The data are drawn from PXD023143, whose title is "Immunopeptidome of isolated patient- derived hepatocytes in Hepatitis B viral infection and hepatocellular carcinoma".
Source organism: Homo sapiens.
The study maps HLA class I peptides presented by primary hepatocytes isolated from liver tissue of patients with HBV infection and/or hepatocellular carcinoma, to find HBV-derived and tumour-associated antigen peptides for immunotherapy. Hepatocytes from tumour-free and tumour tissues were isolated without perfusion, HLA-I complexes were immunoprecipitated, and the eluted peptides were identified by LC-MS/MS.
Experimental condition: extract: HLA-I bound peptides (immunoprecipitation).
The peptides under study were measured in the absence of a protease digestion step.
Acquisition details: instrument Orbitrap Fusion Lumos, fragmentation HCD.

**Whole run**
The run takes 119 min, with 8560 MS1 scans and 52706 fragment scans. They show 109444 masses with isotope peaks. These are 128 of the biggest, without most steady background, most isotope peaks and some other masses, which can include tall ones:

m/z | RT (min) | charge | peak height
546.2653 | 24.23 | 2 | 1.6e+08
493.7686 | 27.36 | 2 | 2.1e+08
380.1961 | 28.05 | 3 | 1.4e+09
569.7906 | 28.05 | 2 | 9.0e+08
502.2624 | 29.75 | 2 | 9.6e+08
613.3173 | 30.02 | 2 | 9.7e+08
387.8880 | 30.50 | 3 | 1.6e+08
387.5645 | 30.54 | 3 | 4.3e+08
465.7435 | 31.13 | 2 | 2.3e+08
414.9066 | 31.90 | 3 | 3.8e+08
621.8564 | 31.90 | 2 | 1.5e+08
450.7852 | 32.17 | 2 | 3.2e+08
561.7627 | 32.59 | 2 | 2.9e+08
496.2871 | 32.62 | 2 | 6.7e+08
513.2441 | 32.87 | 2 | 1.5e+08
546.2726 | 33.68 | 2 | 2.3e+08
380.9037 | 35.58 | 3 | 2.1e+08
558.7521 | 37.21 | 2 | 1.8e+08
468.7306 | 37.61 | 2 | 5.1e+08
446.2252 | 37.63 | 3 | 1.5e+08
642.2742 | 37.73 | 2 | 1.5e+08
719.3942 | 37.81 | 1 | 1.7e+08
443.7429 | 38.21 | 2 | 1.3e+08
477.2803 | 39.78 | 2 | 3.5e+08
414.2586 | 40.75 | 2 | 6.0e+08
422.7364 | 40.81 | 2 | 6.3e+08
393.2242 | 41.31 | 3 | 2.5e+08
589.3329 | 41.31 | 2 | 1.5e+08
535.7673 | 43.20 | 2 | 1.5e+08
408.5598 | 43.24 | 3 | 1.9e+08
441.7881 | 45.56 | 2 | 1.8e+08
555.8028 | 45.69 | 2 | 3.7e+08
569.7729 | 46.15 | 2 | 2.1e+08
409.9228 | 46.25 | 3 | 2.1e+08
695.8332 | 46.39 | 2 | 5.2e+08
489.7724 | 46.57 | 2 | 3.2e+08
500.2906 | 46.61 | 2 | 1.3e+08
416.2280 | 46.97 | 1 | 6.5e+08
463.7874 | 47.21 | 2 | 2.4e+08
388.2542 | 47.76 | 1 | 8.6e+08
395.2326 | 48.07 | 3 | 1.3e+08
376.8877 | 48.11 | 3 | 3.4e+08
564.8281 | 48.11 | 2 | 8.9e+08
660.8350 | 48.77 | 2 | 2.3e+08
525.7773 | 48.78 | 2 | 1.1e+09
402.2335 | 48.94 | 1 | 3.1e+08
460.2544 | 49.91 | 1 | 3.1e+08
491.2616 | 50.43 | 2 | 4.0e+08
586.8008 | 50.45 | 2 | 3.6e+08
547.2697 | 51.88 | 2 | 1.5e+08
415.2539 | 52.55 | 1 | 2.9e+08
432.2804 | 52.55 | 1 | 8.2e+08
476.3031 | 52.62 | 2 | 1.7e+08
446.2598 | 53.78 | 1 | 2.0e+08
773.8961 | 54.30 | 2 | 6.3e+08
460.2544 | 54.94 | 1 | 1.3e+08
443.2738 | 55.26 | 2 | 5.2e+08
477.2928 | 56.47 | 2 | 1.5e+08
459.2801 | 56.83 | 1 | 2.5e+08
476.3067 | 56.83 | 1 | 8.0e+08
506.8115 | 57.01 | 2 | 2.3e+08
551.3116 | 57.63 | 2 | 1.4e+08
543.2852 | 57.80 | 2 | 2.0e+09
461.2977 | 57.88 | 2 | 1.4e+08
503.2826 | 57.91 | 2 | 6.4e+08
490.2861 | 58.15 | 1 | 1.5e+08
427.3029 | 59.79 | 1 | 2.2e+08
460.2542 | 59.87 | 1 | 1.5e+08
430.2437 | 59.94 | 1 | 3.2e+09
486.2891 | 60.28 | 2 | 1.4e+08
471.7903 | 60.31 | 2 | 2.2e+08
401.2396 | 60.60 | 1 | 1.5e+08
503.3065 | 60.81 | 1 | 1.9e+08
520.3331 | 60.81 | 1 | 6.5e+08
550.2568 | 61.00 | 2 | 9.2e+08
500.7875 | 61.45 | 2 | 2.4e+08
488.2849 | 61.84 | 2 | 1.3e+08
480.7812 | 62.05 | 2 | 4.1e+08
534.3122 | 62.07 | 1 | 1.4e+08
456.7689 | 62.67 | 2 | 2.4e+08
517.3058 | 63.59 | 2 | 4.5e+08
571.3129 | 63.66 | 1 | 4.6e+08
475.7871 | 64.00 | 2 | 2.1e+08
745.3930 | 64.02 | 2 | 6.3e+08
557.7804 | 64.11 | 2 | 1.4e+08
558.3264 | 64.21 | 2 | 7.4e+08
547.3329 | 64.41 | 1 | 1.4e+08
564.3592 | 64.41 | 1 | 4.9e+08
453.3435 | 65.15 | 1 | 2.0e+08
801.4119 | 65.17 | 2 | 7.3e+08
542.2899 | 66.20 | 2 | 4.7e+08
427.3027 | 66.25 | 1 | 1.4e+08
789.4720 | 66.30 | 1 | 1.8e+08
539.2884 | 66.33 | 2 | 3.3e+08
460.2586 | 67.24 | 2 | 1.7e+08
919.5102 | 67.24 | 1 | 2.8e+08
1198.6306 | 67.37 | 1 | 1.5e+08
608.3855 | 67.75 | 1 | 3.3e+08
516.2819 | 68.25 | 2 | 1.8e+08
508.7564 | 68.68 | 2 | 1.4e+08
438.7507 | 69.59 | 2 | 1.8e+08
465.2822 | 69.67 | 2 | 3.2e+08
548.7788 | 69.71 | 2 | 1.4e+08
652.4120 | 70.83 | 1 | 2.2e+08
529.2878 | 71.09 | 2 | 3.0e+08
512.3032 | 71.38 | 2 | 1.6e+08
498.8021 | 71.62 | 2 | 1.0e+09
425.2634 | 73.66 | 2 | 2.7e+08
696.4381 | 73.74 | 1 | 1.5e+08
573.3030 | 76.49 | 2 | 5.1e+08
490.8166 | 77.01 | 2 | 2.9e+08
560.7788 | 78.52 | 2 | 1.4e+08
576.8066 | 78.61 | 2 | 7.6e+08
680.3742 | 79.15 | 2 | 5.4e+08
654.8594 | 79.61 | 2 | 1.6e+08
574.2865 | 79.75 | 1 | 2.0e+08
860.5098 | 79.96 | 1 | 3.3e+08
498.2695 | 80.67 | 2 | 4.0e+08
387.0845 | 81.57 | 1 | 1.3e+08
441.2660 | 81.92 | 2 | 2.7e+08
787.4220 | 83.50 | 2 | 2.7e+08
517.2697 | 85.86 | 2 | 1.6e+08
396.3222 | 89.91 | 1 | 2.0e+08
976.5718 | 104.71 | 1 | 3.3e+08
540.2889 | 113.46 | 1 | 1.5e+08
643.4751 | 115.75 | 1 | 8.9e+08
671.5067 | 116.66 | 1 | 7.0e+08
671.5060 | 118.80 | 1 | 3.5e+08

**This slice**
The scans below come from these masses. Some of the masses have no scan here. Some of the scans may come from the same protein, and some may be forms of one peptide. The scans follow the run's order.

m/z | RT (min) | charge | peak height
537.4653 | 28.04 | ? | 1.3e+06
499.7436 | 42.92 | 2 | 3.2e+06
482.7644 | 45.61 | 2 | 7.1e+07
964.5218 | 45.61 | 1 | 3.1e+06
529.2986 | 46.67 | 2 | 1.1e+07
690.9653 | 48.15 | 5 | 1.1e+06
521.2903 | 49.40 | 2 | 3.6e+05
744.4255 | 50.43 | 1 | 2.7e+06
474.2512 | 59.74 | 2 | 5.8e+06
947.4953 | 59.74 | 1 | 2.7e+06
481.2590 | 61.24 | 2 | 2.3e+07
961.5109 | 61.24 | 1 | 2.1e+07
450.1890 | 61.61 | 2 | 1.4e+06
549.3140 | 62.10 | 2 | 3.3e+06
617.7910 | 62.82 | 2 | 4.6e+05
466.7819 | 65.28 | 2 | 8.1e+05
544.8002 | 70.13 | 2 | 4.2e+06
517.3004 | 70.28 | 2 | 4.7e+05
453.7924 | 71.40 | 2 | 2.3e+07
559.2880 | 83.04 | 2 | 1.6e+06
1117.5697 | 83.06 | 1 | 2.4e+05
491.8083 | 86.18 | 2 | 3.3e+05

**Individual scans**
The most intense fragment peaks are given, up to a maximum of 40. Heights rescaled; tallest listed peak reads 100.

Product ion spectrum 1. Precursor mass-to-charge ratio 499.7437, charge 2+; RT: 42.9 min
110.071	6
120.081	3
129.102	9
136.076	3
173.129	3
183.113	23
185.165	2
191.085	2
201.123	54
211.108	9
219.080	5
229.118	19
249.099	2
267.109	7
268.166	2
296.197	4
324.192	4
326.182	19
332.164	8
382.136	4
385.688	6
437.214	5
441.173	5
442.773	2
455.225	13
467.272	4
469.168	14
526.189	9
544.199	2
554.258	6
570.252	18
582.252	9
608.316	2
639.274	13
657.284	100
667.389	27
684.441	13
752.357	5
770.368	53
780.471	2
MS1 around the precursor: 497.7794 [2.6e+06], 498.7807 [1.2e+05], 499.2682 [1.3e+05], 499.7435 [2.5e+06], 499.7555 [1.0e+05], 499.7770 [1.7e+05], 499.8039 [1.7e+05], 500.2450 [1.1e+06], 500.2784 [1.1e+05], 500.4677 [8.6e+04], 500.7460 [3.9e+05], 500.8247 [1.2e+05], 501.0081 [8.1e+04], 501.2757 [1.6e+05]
Sequence: EVISDEHGI [confident]
Source protein: Tubulin beta chain (TUBB, P07437) (or a close relative)
Matched peaks: 657.28 = y6, 201.12 = a2, 770.37 = y7, 326.18 = y3, 229.12 = b2, 570.25 = y5, 469.17 = int SDEH, 639.27 = y6-H2O, 455.23 = y4, 211.11 = b2-H2O, 267.11 = int EH, 385.69 = y7^2, 110.07 = imm. H, 752.36 = y7-H2O, 437.21 = y4-H2O, 324.19 = b3-H2O, 382.14 = int DEH, 249.10 = int EH-H2O

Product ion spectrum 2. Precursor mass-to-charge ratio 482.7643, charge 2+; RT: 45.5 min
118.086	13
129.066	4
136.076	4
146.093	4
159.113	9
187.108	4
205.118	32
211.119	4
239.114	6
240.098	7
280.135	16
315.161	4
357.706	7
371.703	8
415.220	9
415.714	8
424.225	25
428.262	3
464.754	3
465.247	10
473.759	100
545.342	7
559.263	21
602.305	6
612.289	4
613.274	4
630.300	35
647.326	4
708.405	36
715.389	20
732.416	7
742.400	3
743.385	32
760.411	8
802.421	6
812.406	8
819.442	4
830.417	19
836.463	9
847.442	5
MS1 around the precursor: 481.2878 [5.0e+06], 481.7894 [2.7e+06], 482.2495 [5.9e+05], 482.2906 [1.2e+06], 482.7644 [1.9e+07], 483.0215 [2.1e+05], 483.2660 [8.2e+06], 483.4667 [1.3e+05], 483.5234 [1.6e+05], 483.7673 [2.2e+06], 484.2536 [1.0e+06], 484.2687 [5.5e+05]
Sequence: QQYRALSV [confident]
Source protein: Tubulin beta-1 chain (TUBB1, Q9H4B7)
Matched peaks: 473.76 = p-H2O^2, 708.41 = y6, 630.30 = b5-NH3, 743.39 = b6-NH3, 205.12 = y2, 424.23 = b7^2, 559.26 = b4-NH3, 830.42 = b7-NH3, 280.14 = b4-NH3^2, 118.09 = y1, 415.22 = b7-H2O^2, 836.46 = y7, 760.41 = b6, 415.71 = b7-NH3^2, 371.70 = b6-H2O^2, 240.10 = b2-NH3, 545.34 = y5, 732.42 = a6, 239.11 = b2-H2O, 847.44 = b7, 647.33 = b5, 136.08 = imm. Y, 819.44 = y7-NH3, 187.11 = y2-H2O, 315.16 = b5-H2O^2, 428.26 = int RALS, 742.40 = b6-H2O

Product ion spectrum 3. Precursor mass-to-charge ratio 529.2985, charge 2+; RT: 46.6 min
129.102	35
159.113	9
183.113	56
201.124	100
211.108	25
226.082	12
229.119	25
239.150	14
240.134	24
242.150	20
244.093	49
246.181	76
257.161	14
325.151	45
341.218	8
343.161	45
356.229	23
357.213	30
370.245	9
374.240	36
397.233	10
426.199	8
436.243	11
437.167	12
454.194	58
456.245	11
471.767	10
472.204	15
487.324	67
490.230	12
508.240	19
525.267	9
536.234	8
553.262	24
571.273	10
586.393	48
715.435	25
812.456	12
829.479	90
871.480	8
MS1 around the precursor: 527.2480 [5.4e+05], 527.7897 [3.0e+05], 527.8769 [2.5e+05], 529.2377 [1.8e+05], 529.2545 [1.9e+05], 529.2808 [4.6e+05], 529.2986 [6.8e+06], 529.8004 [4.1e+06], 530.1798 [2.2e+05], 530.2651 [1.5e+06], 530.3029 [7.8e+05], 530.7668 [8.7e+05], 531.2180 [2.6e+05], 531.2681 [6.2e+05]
Sequence: EVNEVIQKV [confident]
Source protein: Bridge-like lipid transfer protein family member 1 (BLTP1, Q2LD37)
Matched peaks: 201.12 = a2, 829.48 = y7, 246.18 = y2, 487.32 = y4, 454.19 = b4-H2O, 244.09 = int NE, 586.39 = y5, 325.15 = b3-H2O, 343.16 = b3, 374.24 = y3, 357.21 = y3-NH3, 715.44 = y6, 211.11 = b2-H2O, 229.12 = b2, 553.26 = b5-H2O, 356.23 = y3-H2O, 242.15 = int IQ, 472.20 = b4, 257.16 = int QK, 226.08 = int NE-H2O, 812.46 = y7-NH3, 456.25 = int NEVI, 571.27 = b5, 370.25 = int IQK, 341.22 = int VIQ

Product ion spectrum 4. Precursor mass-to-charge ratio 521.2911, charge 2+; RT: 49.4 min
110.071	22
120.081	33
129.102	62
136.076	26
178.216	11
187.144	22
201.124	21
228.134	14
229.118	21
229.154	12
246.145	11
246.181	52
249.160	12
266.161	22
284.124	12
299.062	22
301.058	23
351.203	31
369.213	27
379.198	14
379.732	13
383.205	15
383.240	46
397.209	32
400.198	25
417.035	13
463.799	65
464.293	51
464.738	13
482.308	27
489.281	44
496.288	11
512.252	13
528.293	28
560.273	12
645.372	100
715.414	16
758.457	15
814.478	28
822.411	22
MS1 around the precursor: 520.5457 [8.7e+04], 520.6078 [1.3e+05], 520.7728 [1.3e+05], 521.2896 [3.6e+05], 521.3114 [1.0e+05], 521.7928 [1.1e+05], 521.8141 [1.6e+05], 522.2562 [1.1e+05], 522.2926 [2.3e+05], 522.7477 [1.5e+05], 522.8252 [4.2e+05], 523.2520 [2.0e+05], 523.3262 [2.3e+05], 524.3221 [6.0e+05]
Sequence: [-17.0265]-QATIYVHKV [confident]
Source protein: Ubiquitin carboxyl-terminal hydrolase 48 (USP48, Q86UV5)
Matched peaks: 645.37 = y5, 246.18 = y2, 383.24 = y3, 397.21 = b4, 528.29 = int YVHK, 482.31 = y4, 369.21 = a4, 136.08 = imm. Y, 400.20 = int YVH, 110.07 = imm. H, 758.46 = y6, 379.20 = b4-H2O, 379.73 = y6^2, 229.15 = y2-NH3, 560.27 = b5, 284.12 = b3

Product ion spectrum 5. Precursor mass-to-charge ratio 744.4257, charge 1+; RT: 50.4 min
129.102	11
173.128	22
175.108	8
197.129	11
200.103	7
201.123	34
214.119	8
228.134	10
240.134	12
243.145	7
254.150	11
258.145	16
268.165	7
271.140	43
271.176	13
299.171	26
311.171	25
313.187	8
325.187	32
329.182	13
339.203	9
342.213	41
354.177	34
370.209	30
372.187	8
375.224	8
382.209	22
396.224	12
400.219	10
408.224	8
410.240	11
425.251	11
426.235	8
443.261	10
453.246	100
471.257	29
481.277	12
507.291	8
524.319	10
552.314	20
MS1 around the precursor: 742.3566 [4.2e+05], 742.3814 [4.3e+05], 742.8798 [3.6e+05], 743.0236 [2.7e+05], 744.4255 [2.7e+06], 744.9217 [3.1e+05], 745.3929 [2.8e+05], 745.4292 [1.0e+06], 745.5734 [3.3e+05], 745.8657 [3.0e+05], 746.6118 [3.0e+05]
Sequence: AAAGVTVGV [likely]; else AAAVSAVVG [unlikely]
The fragments do not clearly separate these candidates.
Source protein: Macrophage-expressed gene 1 protein (MPEG1, Q2M385), if the peptide is right
Matched peaks, assuming the first: 453.25 = b6-H2O, 271.14 = b4, 342.21 = a5, 370.21 = b5, 471.26 = b6, 299.17 = int AAGV, 552.31 = b7-H2O, 258.15 = int GVT, 329.18 = int AGVT, 240.13 = int GVT-H2O, 228.13 = int AGV, 443.26 = a6, 175.11 = y2, 375.22 = y4, 214.12 = b3, 243.15 = a4, 200.10 = int AAG

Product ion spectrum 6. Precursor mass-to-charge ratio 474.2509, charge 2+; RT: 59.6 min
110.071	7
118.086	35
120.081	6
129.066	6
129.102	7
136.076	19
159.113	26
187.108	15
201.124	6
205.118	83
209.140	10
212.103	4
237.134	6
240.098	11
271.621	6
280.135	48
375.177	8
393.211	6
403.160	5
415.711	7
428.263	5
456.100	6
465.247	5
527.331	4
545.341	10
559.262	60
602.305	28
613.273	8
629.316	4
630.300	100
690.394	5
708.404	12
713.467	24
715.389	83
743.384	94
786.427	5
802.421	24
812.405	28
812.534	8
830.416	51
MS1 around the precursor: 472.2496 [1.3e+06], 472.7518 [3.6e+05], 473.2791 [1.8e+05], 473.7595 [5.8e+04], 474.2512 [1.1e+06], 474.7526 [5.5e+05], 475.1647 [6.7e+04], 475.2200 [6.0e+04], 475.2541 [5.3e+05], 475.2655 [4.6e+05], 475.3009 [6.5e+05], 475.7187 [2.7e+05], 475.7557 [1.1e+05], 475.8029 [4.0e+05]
Relative to scan 2, this peptide measures about 17.03 Da lighter. Recurring here: scan 2's y1, y2, y5 and y6. Moved by the same mass, divided by the ion's charge: scan 2's b5 to 630.30, b6 to 743.38, b7 to 830.42, b7^2 to 415.71.
Sequence: [-17.0265]-QQYRALSV [confident]
Source protein: Tubulin beta-1 chain (TUBB1, Q9H4B7)
Matched peaks: 630.30 = b5, 743.38 = b6, 715.39 = a6, 205.12 = y2, 559.26 = b4, 830.42 = b7, 280.14 = b4^2, 118.09 = y1, 602.31 = a5, 812.41 = b7-H2O, 802.42 = a7, 136.08 = imm. Y, 187.11 = y2-H2O, 708.40 = y6, 240.10 = b2, 545.34 = y5, 613.27 = b5-NH3, 415.71 = b7^2, 271.62 = b4-NH3^2, 201.12 = int LS, 428.26 = int RALS, 465.25 = p-H2O^2, 690.39 = y6-H2O, 403.16 = b3, 527.33 = y5-H2O, 212.10 = a2

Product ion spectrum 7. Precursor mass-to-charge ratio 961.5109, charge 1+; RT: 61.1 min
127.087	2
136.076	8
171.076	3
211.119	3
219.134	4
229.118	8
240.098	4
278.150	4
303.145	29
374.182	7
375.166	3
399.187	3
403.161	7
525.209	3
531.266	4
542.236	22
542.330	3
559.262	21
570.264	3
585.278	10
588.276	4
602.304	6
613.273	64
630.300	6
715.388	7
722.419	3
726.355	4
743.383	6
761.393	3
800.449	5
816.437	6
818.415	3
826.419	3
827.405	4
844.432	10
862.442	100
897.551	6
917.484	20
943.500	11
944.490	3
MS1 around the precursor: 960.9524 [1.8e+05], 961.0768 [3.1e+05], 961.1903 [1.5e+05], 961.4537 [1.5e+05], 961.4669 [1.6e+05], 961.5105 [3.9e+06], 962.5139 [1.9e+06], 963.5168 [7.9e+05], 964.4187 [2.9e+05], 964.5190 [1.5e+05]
Sequence: [-17.0265]-QQYRALTV [confident]
Source protein: Tubulin beta chain (TUBB, P07437) (or a close relative)
Matched peaks: 613.27 = b5-NH3, 542.24 = b4-NH3, 559.26 = b4, 943.50 = p-H2O, 844.43 = b7, 136.08 = imm. Y, 403.16 = b3, 715.39 = a6, 602.30 = a5, 630.30 = b5, 743.38 = b6, 816.44 = a7, 240.10 = b2, 219.13 = y2, 531.27 = a4, 827.41 = b7-NH3, 726.36 = b6-NH3, 542.33 = y5-NH3, 722.42 = y6, 944.49 = p-NH3, 375.17 = a3, 826.42 = b7-H2O

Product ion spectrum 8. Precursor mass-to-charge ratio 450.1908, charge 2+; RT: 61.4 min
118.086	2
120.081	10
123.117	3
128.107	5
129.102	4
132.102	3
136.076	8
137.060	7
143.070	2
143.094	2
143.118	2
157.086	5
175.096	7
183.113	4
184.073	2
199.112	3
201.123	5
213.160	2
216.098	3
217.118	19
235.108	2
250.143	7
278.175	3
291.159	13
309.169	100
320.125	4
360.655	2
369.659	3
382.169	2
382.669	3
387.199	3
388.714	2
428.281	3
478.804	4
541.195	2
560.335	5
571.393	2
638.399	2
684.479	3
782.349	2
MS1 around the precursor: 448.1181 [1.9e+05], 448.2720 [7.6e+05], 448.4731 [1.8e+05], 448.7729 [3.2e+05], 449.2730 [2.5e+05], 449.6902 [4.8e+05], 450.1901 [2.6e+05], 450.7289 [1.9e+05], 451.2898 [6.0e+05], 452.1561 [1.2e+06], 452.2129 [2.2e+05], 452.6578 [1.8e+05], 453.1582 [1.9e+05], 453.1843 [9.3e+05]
Sequence: no confident match

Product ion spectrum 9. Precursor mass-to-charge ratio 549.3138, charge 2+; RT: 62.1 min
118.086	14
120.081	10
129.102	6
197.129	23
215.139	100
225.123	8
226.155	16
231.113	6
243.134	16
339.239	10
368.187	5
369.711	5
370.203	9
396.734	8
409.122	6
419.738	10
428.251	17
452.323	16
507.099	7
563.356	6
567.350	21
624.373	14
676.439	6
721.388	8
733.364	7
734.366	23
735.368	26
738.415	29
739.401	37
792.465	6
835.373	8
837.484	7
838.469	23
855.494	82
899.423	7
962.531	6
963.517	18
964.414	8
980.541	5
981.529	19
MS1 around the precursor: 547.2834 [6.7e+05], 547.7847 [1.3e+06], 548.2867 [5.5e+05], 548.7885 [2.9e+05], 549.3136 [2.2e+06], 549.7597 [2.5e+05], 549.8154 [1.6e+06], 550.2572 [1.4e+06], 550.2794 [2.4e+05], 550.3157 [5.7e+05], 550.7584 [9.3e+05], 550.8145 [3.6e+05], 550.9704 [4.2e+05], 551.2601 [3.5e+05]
Sequence: EIPKIIDGNV [possible]
Source protein: Bridge-like lipid transfer protein family member 1 (BLTP1, Q2LD37), if the peptide is right
Matched peaks: 215.14 = a2, 855.49 = y8, 838.47 = y8-NH3, 567.35 = int PKIID, 963.52 = b9-NH3, 428.25 = y8^2, 243.13 = b2, 226.16 = int PK, 452.32 = int IPKI, 118.09 = y1, 624.37 = int PKIIDG, 339.24 = int IPK, 419.74 = y8-NH3^2, 225.12 = b2-H2O, 837.48 = y8-H2O, 962.53 = b9-H2O, 563.36 = b5-H2O, 676.44 = b6-H2O, 980.54 = b9

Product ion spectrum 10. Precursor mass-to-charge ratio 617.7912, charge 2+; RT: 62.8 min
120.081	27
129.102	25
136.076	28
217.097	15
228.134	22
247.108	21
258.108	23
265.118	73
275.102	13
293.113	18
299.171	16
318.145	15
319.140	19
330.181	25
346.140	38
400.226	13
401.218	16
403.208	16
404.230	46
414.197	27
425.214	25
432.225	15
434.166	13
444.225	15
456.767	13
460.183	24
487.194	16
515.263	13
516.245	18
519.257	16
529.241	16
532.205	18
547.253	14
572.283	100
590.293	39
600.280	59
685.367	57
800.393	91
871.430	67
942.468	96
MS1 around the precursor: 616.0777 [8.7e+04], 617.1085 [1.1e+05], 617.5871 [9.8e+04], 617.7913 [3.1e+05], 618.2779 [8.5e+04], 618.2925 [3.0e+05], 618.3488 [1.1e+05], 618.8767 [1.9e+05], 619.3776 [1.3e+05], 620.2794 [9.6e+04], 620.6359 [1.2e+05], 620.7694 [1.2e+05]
Sequence: EYAADIFYSR [confident]
Source protein: Ubiquitin carboxyl-terminal hydrolase 48 (USP48, Q86UV5)
Matched peaks: 572.28 = y4, 942.47 = y8, 800.39 = y6, 265.12 = a2, 871.43 = y7, 685.37 = y5, 346.14 = b3-H2O, 136.08 = imm. Y, 120.08 = imm. F, 425.21 = y3, 258.11 = int AAD, 532.21 = b5-H2O, 293.11 = b2, 275.10 = b2-H2O

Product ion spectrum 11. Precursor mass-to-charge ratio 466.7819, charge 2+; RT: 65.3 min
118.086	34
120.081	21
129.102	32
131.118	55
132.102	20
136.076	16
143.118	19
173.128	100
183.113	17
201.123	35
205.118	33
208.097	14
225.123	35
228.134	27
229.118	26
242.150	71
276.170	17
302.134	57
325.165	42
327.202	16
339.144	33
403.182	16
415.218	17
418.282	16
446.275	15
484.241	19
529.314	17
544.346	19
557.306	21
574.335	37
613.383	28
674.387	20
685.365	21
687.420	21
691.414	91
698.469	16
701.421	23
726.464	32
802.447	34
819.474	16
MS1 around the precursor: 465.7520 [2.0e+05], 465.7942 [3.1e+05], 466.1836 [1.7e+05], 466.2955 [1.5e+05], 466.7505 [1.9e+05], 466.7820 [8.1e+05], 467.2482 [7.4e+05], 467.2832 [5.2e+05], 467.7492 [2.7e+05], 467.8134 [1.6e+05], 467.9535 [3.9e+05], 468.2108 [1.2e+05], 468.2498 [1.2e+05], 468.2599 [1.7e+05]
Sequence: LQFKGIQV [confident]
Source protein: Bridge-like lipid transfer protein family member 1 (BLTP1, Q2LD37)
Matched peaks: 691.41 = y6, 242.15 = b2, 574.34 = b5, 225.12 = b2-NH3, 802.45 = y7-NH3, 118.09 = y1, 228.13 = y2-H2O, 229.12 = y2-NH3, 120.08 = imm. F, 687.42 = b6, 557.31 = b5-NH3, 674.39 = y6-NH3, 544.35 = y5, 819.47 = y7, 446.28 = int FKGI

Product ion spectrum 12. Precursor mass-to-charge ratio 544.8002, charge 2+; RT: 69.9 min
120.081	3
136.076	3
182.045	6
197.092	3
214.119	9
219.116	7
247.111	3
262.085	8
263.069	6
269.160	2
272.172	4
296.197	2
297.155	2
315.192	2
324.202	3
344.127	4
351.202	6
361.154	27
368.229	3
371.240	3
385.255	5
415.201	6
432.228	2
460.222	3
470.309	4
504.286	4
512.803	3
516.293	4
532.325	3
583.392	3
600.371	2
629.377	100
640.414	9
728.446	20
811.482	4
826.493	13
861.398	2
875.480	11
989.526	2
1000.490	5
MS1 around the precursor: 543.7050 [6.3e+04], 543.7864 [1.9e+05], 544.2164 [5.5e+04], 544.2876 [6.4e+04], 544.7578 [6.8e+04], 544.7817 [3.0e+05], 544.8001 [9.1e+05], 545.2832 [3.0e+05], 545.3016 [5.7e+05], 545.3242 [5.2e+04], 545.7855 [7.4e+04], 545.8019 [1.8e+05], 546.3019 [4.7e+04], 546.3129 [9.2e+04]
Sequence: VNM[+15.9949]VPFPRL [confident]
Source protein: Tubulin beta chain (TUBB, P07437) (or a close relative)
Matched peaks: 629.38 = y5, 361.15 = b3, 728.45 = y6, 875.48 = y7, 214.12 = b2, 262.09 = int NM[+15.9949], 219.12 = int M[+15.9949]V-CO, 385.26 = y3, 811.48 = y7-CH4SO, 344.13 = b3-NH3, 512.80 = p-CH4SO^2, 247.11 = int M[+15.9949]V, 368.23 = y3-NH3, 120.08 = imm. F, 460.22 = b4, 197.09 = b2-NH3, 532.33 = y4, 989.53 = y8, 432.23 = a4, 297.16 = b3-CH4SO, 315.19 = y5^2

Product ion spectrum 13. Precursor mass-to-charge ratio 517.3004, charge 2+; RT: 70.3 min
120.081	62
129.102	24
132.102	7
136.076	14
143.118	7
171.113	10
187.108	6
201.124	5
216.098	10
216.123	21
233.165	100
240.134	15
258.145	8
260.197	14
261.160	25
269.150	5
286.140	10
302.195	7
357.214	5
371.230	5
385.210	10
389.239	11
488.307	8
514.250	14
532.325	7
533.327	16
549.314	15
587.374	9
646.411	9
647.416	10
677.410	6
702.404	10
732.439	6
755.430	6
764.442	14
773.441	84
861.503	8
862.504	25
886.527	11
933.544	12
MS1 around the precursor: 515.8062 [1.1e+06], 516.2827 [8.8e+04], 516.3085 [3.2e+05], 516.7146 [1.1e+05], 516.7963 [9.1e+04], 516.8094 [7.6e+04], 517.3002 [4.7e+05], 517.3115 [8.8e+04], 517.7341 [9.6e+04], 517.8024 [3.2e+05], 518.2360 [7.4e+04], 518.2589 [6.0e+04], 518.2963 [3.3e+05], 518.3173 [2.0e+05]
Sequence: FIADVVEKI [confident]
Source protein: Serine protease HTRA3 (HTRA3, P83110) (or a close relative)
Matched peaks: 233.17 = a2, 773.44 = y7, 120.08 = imm. F, 261.16 = b2, 240.13 = int EK-H2O, 260.20 = y2, 886.53 = y8, 389.24 = y3, 702.40 = y6, 286.14 = int ADV, 385.21 = int ADVV, 587.37 = y5, 488.31 = y4, 258.15 = int EK, 132.10 = y1, 755.43 = y7-H2O, 357.21 = int VEK, 371.23 = y3-H2O

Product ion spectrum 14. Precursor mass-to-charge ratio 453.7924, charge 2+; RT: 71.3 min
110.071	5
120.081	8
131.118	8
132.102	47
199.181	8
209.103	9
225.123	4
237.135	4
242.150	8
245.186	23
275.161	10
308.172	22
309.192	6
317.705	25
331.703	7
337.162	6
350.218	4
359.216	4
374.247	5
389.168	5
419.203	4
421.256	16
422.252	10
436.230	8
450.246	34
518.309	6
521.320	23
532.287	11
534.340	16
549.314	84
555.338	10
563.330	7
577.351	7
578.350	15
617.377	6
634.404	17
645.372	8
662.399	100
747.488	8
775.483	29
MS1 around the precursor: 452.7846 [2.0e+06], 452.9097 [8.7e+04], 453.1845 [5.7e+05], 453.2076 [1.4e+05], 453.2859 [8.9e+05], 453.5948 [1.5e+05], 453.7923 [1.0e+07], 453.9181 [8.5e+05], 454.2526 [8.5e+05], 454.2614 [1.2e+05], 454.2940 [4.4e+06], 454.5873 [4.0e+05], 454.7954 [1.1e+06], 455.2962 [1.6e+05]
Sequence: LQAHVLLI [possible]; else LHNALLLL [unlikely]; else LLHNALLL [unlikely]
The fragments do not clearly separate these candidates.
Source protein: Serine hydrolase-like protein 2 (SERHL2, Q9H4I8), if the peptide is right
Matched peaks, assuming the first: 662.40 = b6, 549.31 = b5, 132.10 = y1, 450.25 = b4, 775.48 = b7, 245.19 = y2, 521.32 = a5, 308.17 = int AHV, 634.40 = a6, 421.26 = int AHVL, 532.29 = b5-NH3, 422.25 = a4, 275.16 = b5^2, 209.10 = int AH, 242.15 = b2, 747.49 = a7, 436.23 = int QAHV, 645.37 = b6-NH3, 331.70 = b6^2, 337.16 = int QAH, 110.07 = imm. H, 225.12 = b2-NH3, 237.14 = int HV, 350.22 = int HVL

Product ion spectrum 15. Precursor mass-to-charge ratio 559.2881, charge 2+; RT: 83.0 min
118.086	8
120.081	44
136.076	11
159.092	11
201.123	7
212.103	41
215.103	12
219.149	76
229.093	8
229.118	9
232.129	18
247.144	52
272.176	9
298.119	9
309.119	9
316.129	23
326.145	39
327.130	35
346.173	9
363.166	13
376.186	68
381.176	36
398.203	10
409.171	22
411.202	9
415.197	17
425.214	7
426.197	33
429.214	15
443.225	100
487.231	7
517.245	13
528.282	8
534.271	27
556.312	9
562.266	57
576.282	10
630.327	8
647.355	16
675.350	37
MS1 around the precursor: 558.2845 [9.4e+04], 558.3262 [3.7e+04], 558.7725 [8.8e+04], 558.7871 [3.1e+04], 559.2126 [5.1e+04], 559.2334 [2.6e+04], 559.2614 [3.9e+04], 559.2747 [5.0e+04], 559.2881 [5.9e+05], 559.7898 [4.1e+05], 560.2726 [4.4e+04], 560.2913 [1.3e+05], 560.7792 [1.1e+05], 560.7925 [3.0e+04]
Sequence: FVEWIPNNV [confident]
Source protein: Tubulin beta chain (TUBB, P07437) (or a close relative)
Matched peaks: 443.23 = y4, 219.15 = a2, 376.19 = b3, 562.27 = b4, 247.14 = b2, 120.08 = imm. F, 212.10 = int PN, 326.15 = int PNN, 675.35 = b5, 426.20 = y4-NH3, 534.27 = a4, 316.13 = int EW, 232.13 = y2, 415.20 = int VEW, 647.36 = a5, 429.21 = int EWI, 215.10 = y2-NH3, 159.09 = imm. W, 229.12 = int VE, 411.20 = int EWI-H2O, 346.17 = y3, 556.31 = y5, 298.12 = int EW-H2O, 229.09 = int NN, 528.28 = int VEWI, 118.09 = y1, 201.12 = int VE-CO, 425.21 = y4-H2O

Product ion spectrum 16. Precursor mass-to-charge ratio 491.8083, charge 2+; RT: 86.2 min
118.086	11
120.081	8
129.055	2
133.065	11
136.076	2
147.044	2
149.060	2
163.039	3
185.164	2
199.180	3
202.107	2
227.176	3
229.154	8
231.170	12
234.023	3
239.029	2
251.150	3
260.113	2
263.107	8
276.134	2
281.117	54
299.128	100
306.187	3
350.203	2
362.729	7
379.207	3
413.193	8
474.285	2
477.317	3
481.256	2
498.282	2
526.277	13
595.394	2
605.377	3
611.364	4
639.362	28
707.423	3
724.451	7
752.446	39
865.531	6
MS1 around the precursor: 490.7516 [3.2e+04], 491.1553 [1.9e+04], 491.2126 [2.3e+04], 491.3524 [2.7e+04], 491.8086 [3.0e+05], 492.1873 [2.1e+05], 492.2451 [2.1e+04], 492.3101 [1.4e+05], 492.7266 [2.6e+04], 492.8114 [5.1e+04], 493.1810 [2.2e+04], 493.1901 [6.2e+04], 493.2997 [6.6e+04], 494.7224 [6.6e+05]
Sequence: FQHLLLLV [confident]
Source protein: Myb-binding protein 1A (MYBBP1A, Q9BQG0)
Matched peaks: 752.45 = b6, 639.36 = b5, 526.28 = b4, 231.17 = y2, 118.09 = y1, 120.08 = imm. F, 413.19 = b3, 724.45 = a6, 865.53 = b7, 611.36 = a5, 477.32 = int HLLL, 379.21 = int QHL, 498.28 = a4, 276.13 = b2

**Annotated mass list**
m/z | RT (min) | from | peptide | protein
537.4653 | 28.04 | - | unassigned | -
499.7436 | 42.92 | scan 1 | EVISDEHGI | TUBB (or a close relative)
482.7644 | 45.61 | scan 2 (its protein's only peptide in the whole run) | QQYRALSV | TUBB1 (rests on one peptide)
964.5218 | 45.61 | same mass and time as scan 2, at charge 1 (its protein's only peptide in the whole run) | QQYRALSV | TUBB1 (rests on one peptide)
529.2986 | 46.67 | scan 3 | EVNEVIQKV | BLTP1
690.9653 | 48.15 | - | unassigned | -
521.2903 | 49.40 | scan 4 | [-17.0265]-QATIYVHKV | USP48
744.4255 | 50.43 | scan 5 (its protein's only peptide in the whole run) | AAAGVTVGV (uncertain) | MPEG1, if the peptide is right (rests on one peptide)
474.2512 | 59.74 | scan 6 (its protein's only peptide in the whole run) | [-17.0265]-QQYRALSV | TUBB1 (rests on one peptide)
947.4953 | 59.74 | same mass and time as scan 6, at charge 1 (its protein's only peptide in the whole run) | [-17.0265]-QQYRALSV | TUBB1 (rests on one peptide)
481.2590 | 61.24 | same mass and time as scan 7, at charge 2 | [-17.0265]-QQYRALTV | TUBB (or a close relative)
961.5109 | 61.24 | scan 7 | [-17.0265]-QQYRALTV | TUBB (or a close relative)
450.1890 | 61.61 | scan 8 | unassigned | -
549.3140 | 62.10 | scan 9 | EIPKIIDGNV (uncertain) | BLTP1, if the peptide is right
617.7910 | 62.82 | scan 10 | EYAADIFYSR | USP48
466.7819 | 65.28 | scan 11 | LQFKGIQV | BLTP1
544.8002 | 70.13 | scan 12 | VNM[+15.9949]VPFPRL | TUBB (or a close relative)
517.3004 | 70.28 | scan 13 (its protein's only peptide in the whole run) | FIADVVEKI | HTRA3 (or a close relative) (rests on one peptide)
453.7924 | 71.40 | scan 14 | LQAHVLLI (uncertain) | SERHL2, if the peptide is right
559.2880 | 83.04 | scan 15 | FVEWIPNNV | TUBB (or a close relative)
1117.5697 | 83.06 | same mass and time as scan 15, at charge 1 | FVEWIPNNV | TUBB (or a close relative)
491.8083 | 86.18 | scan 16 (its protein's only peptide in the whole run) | FQHLLLLV | MYBBP1A (rests on one peptide)

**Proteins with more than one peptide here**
- Scans 1, 7, 12 and 15: 4 peptides of Tubulin beta chain (TUBB, P07437). These scans cover residues 22-30, 255-263, 279-286 and 341-349 of its 444 residues. Each could also come from a close relative.
- Scans 3 and 11: 2 peptides of Bridge-like lipid transfer protein family member 1 (BLTP1, Q2LD37). These scans cover residues 3120-3128 and 3159-3166 of its 5005 residues. Scan 9 may belong here too.
- Scans 4 and 10: 2 peptides of Ubiquitin carboxyl-terminal hydrolase 48 (USP48, Q86UV5). These scans cover residues 532-541 and 861-869 of its 1035 residues.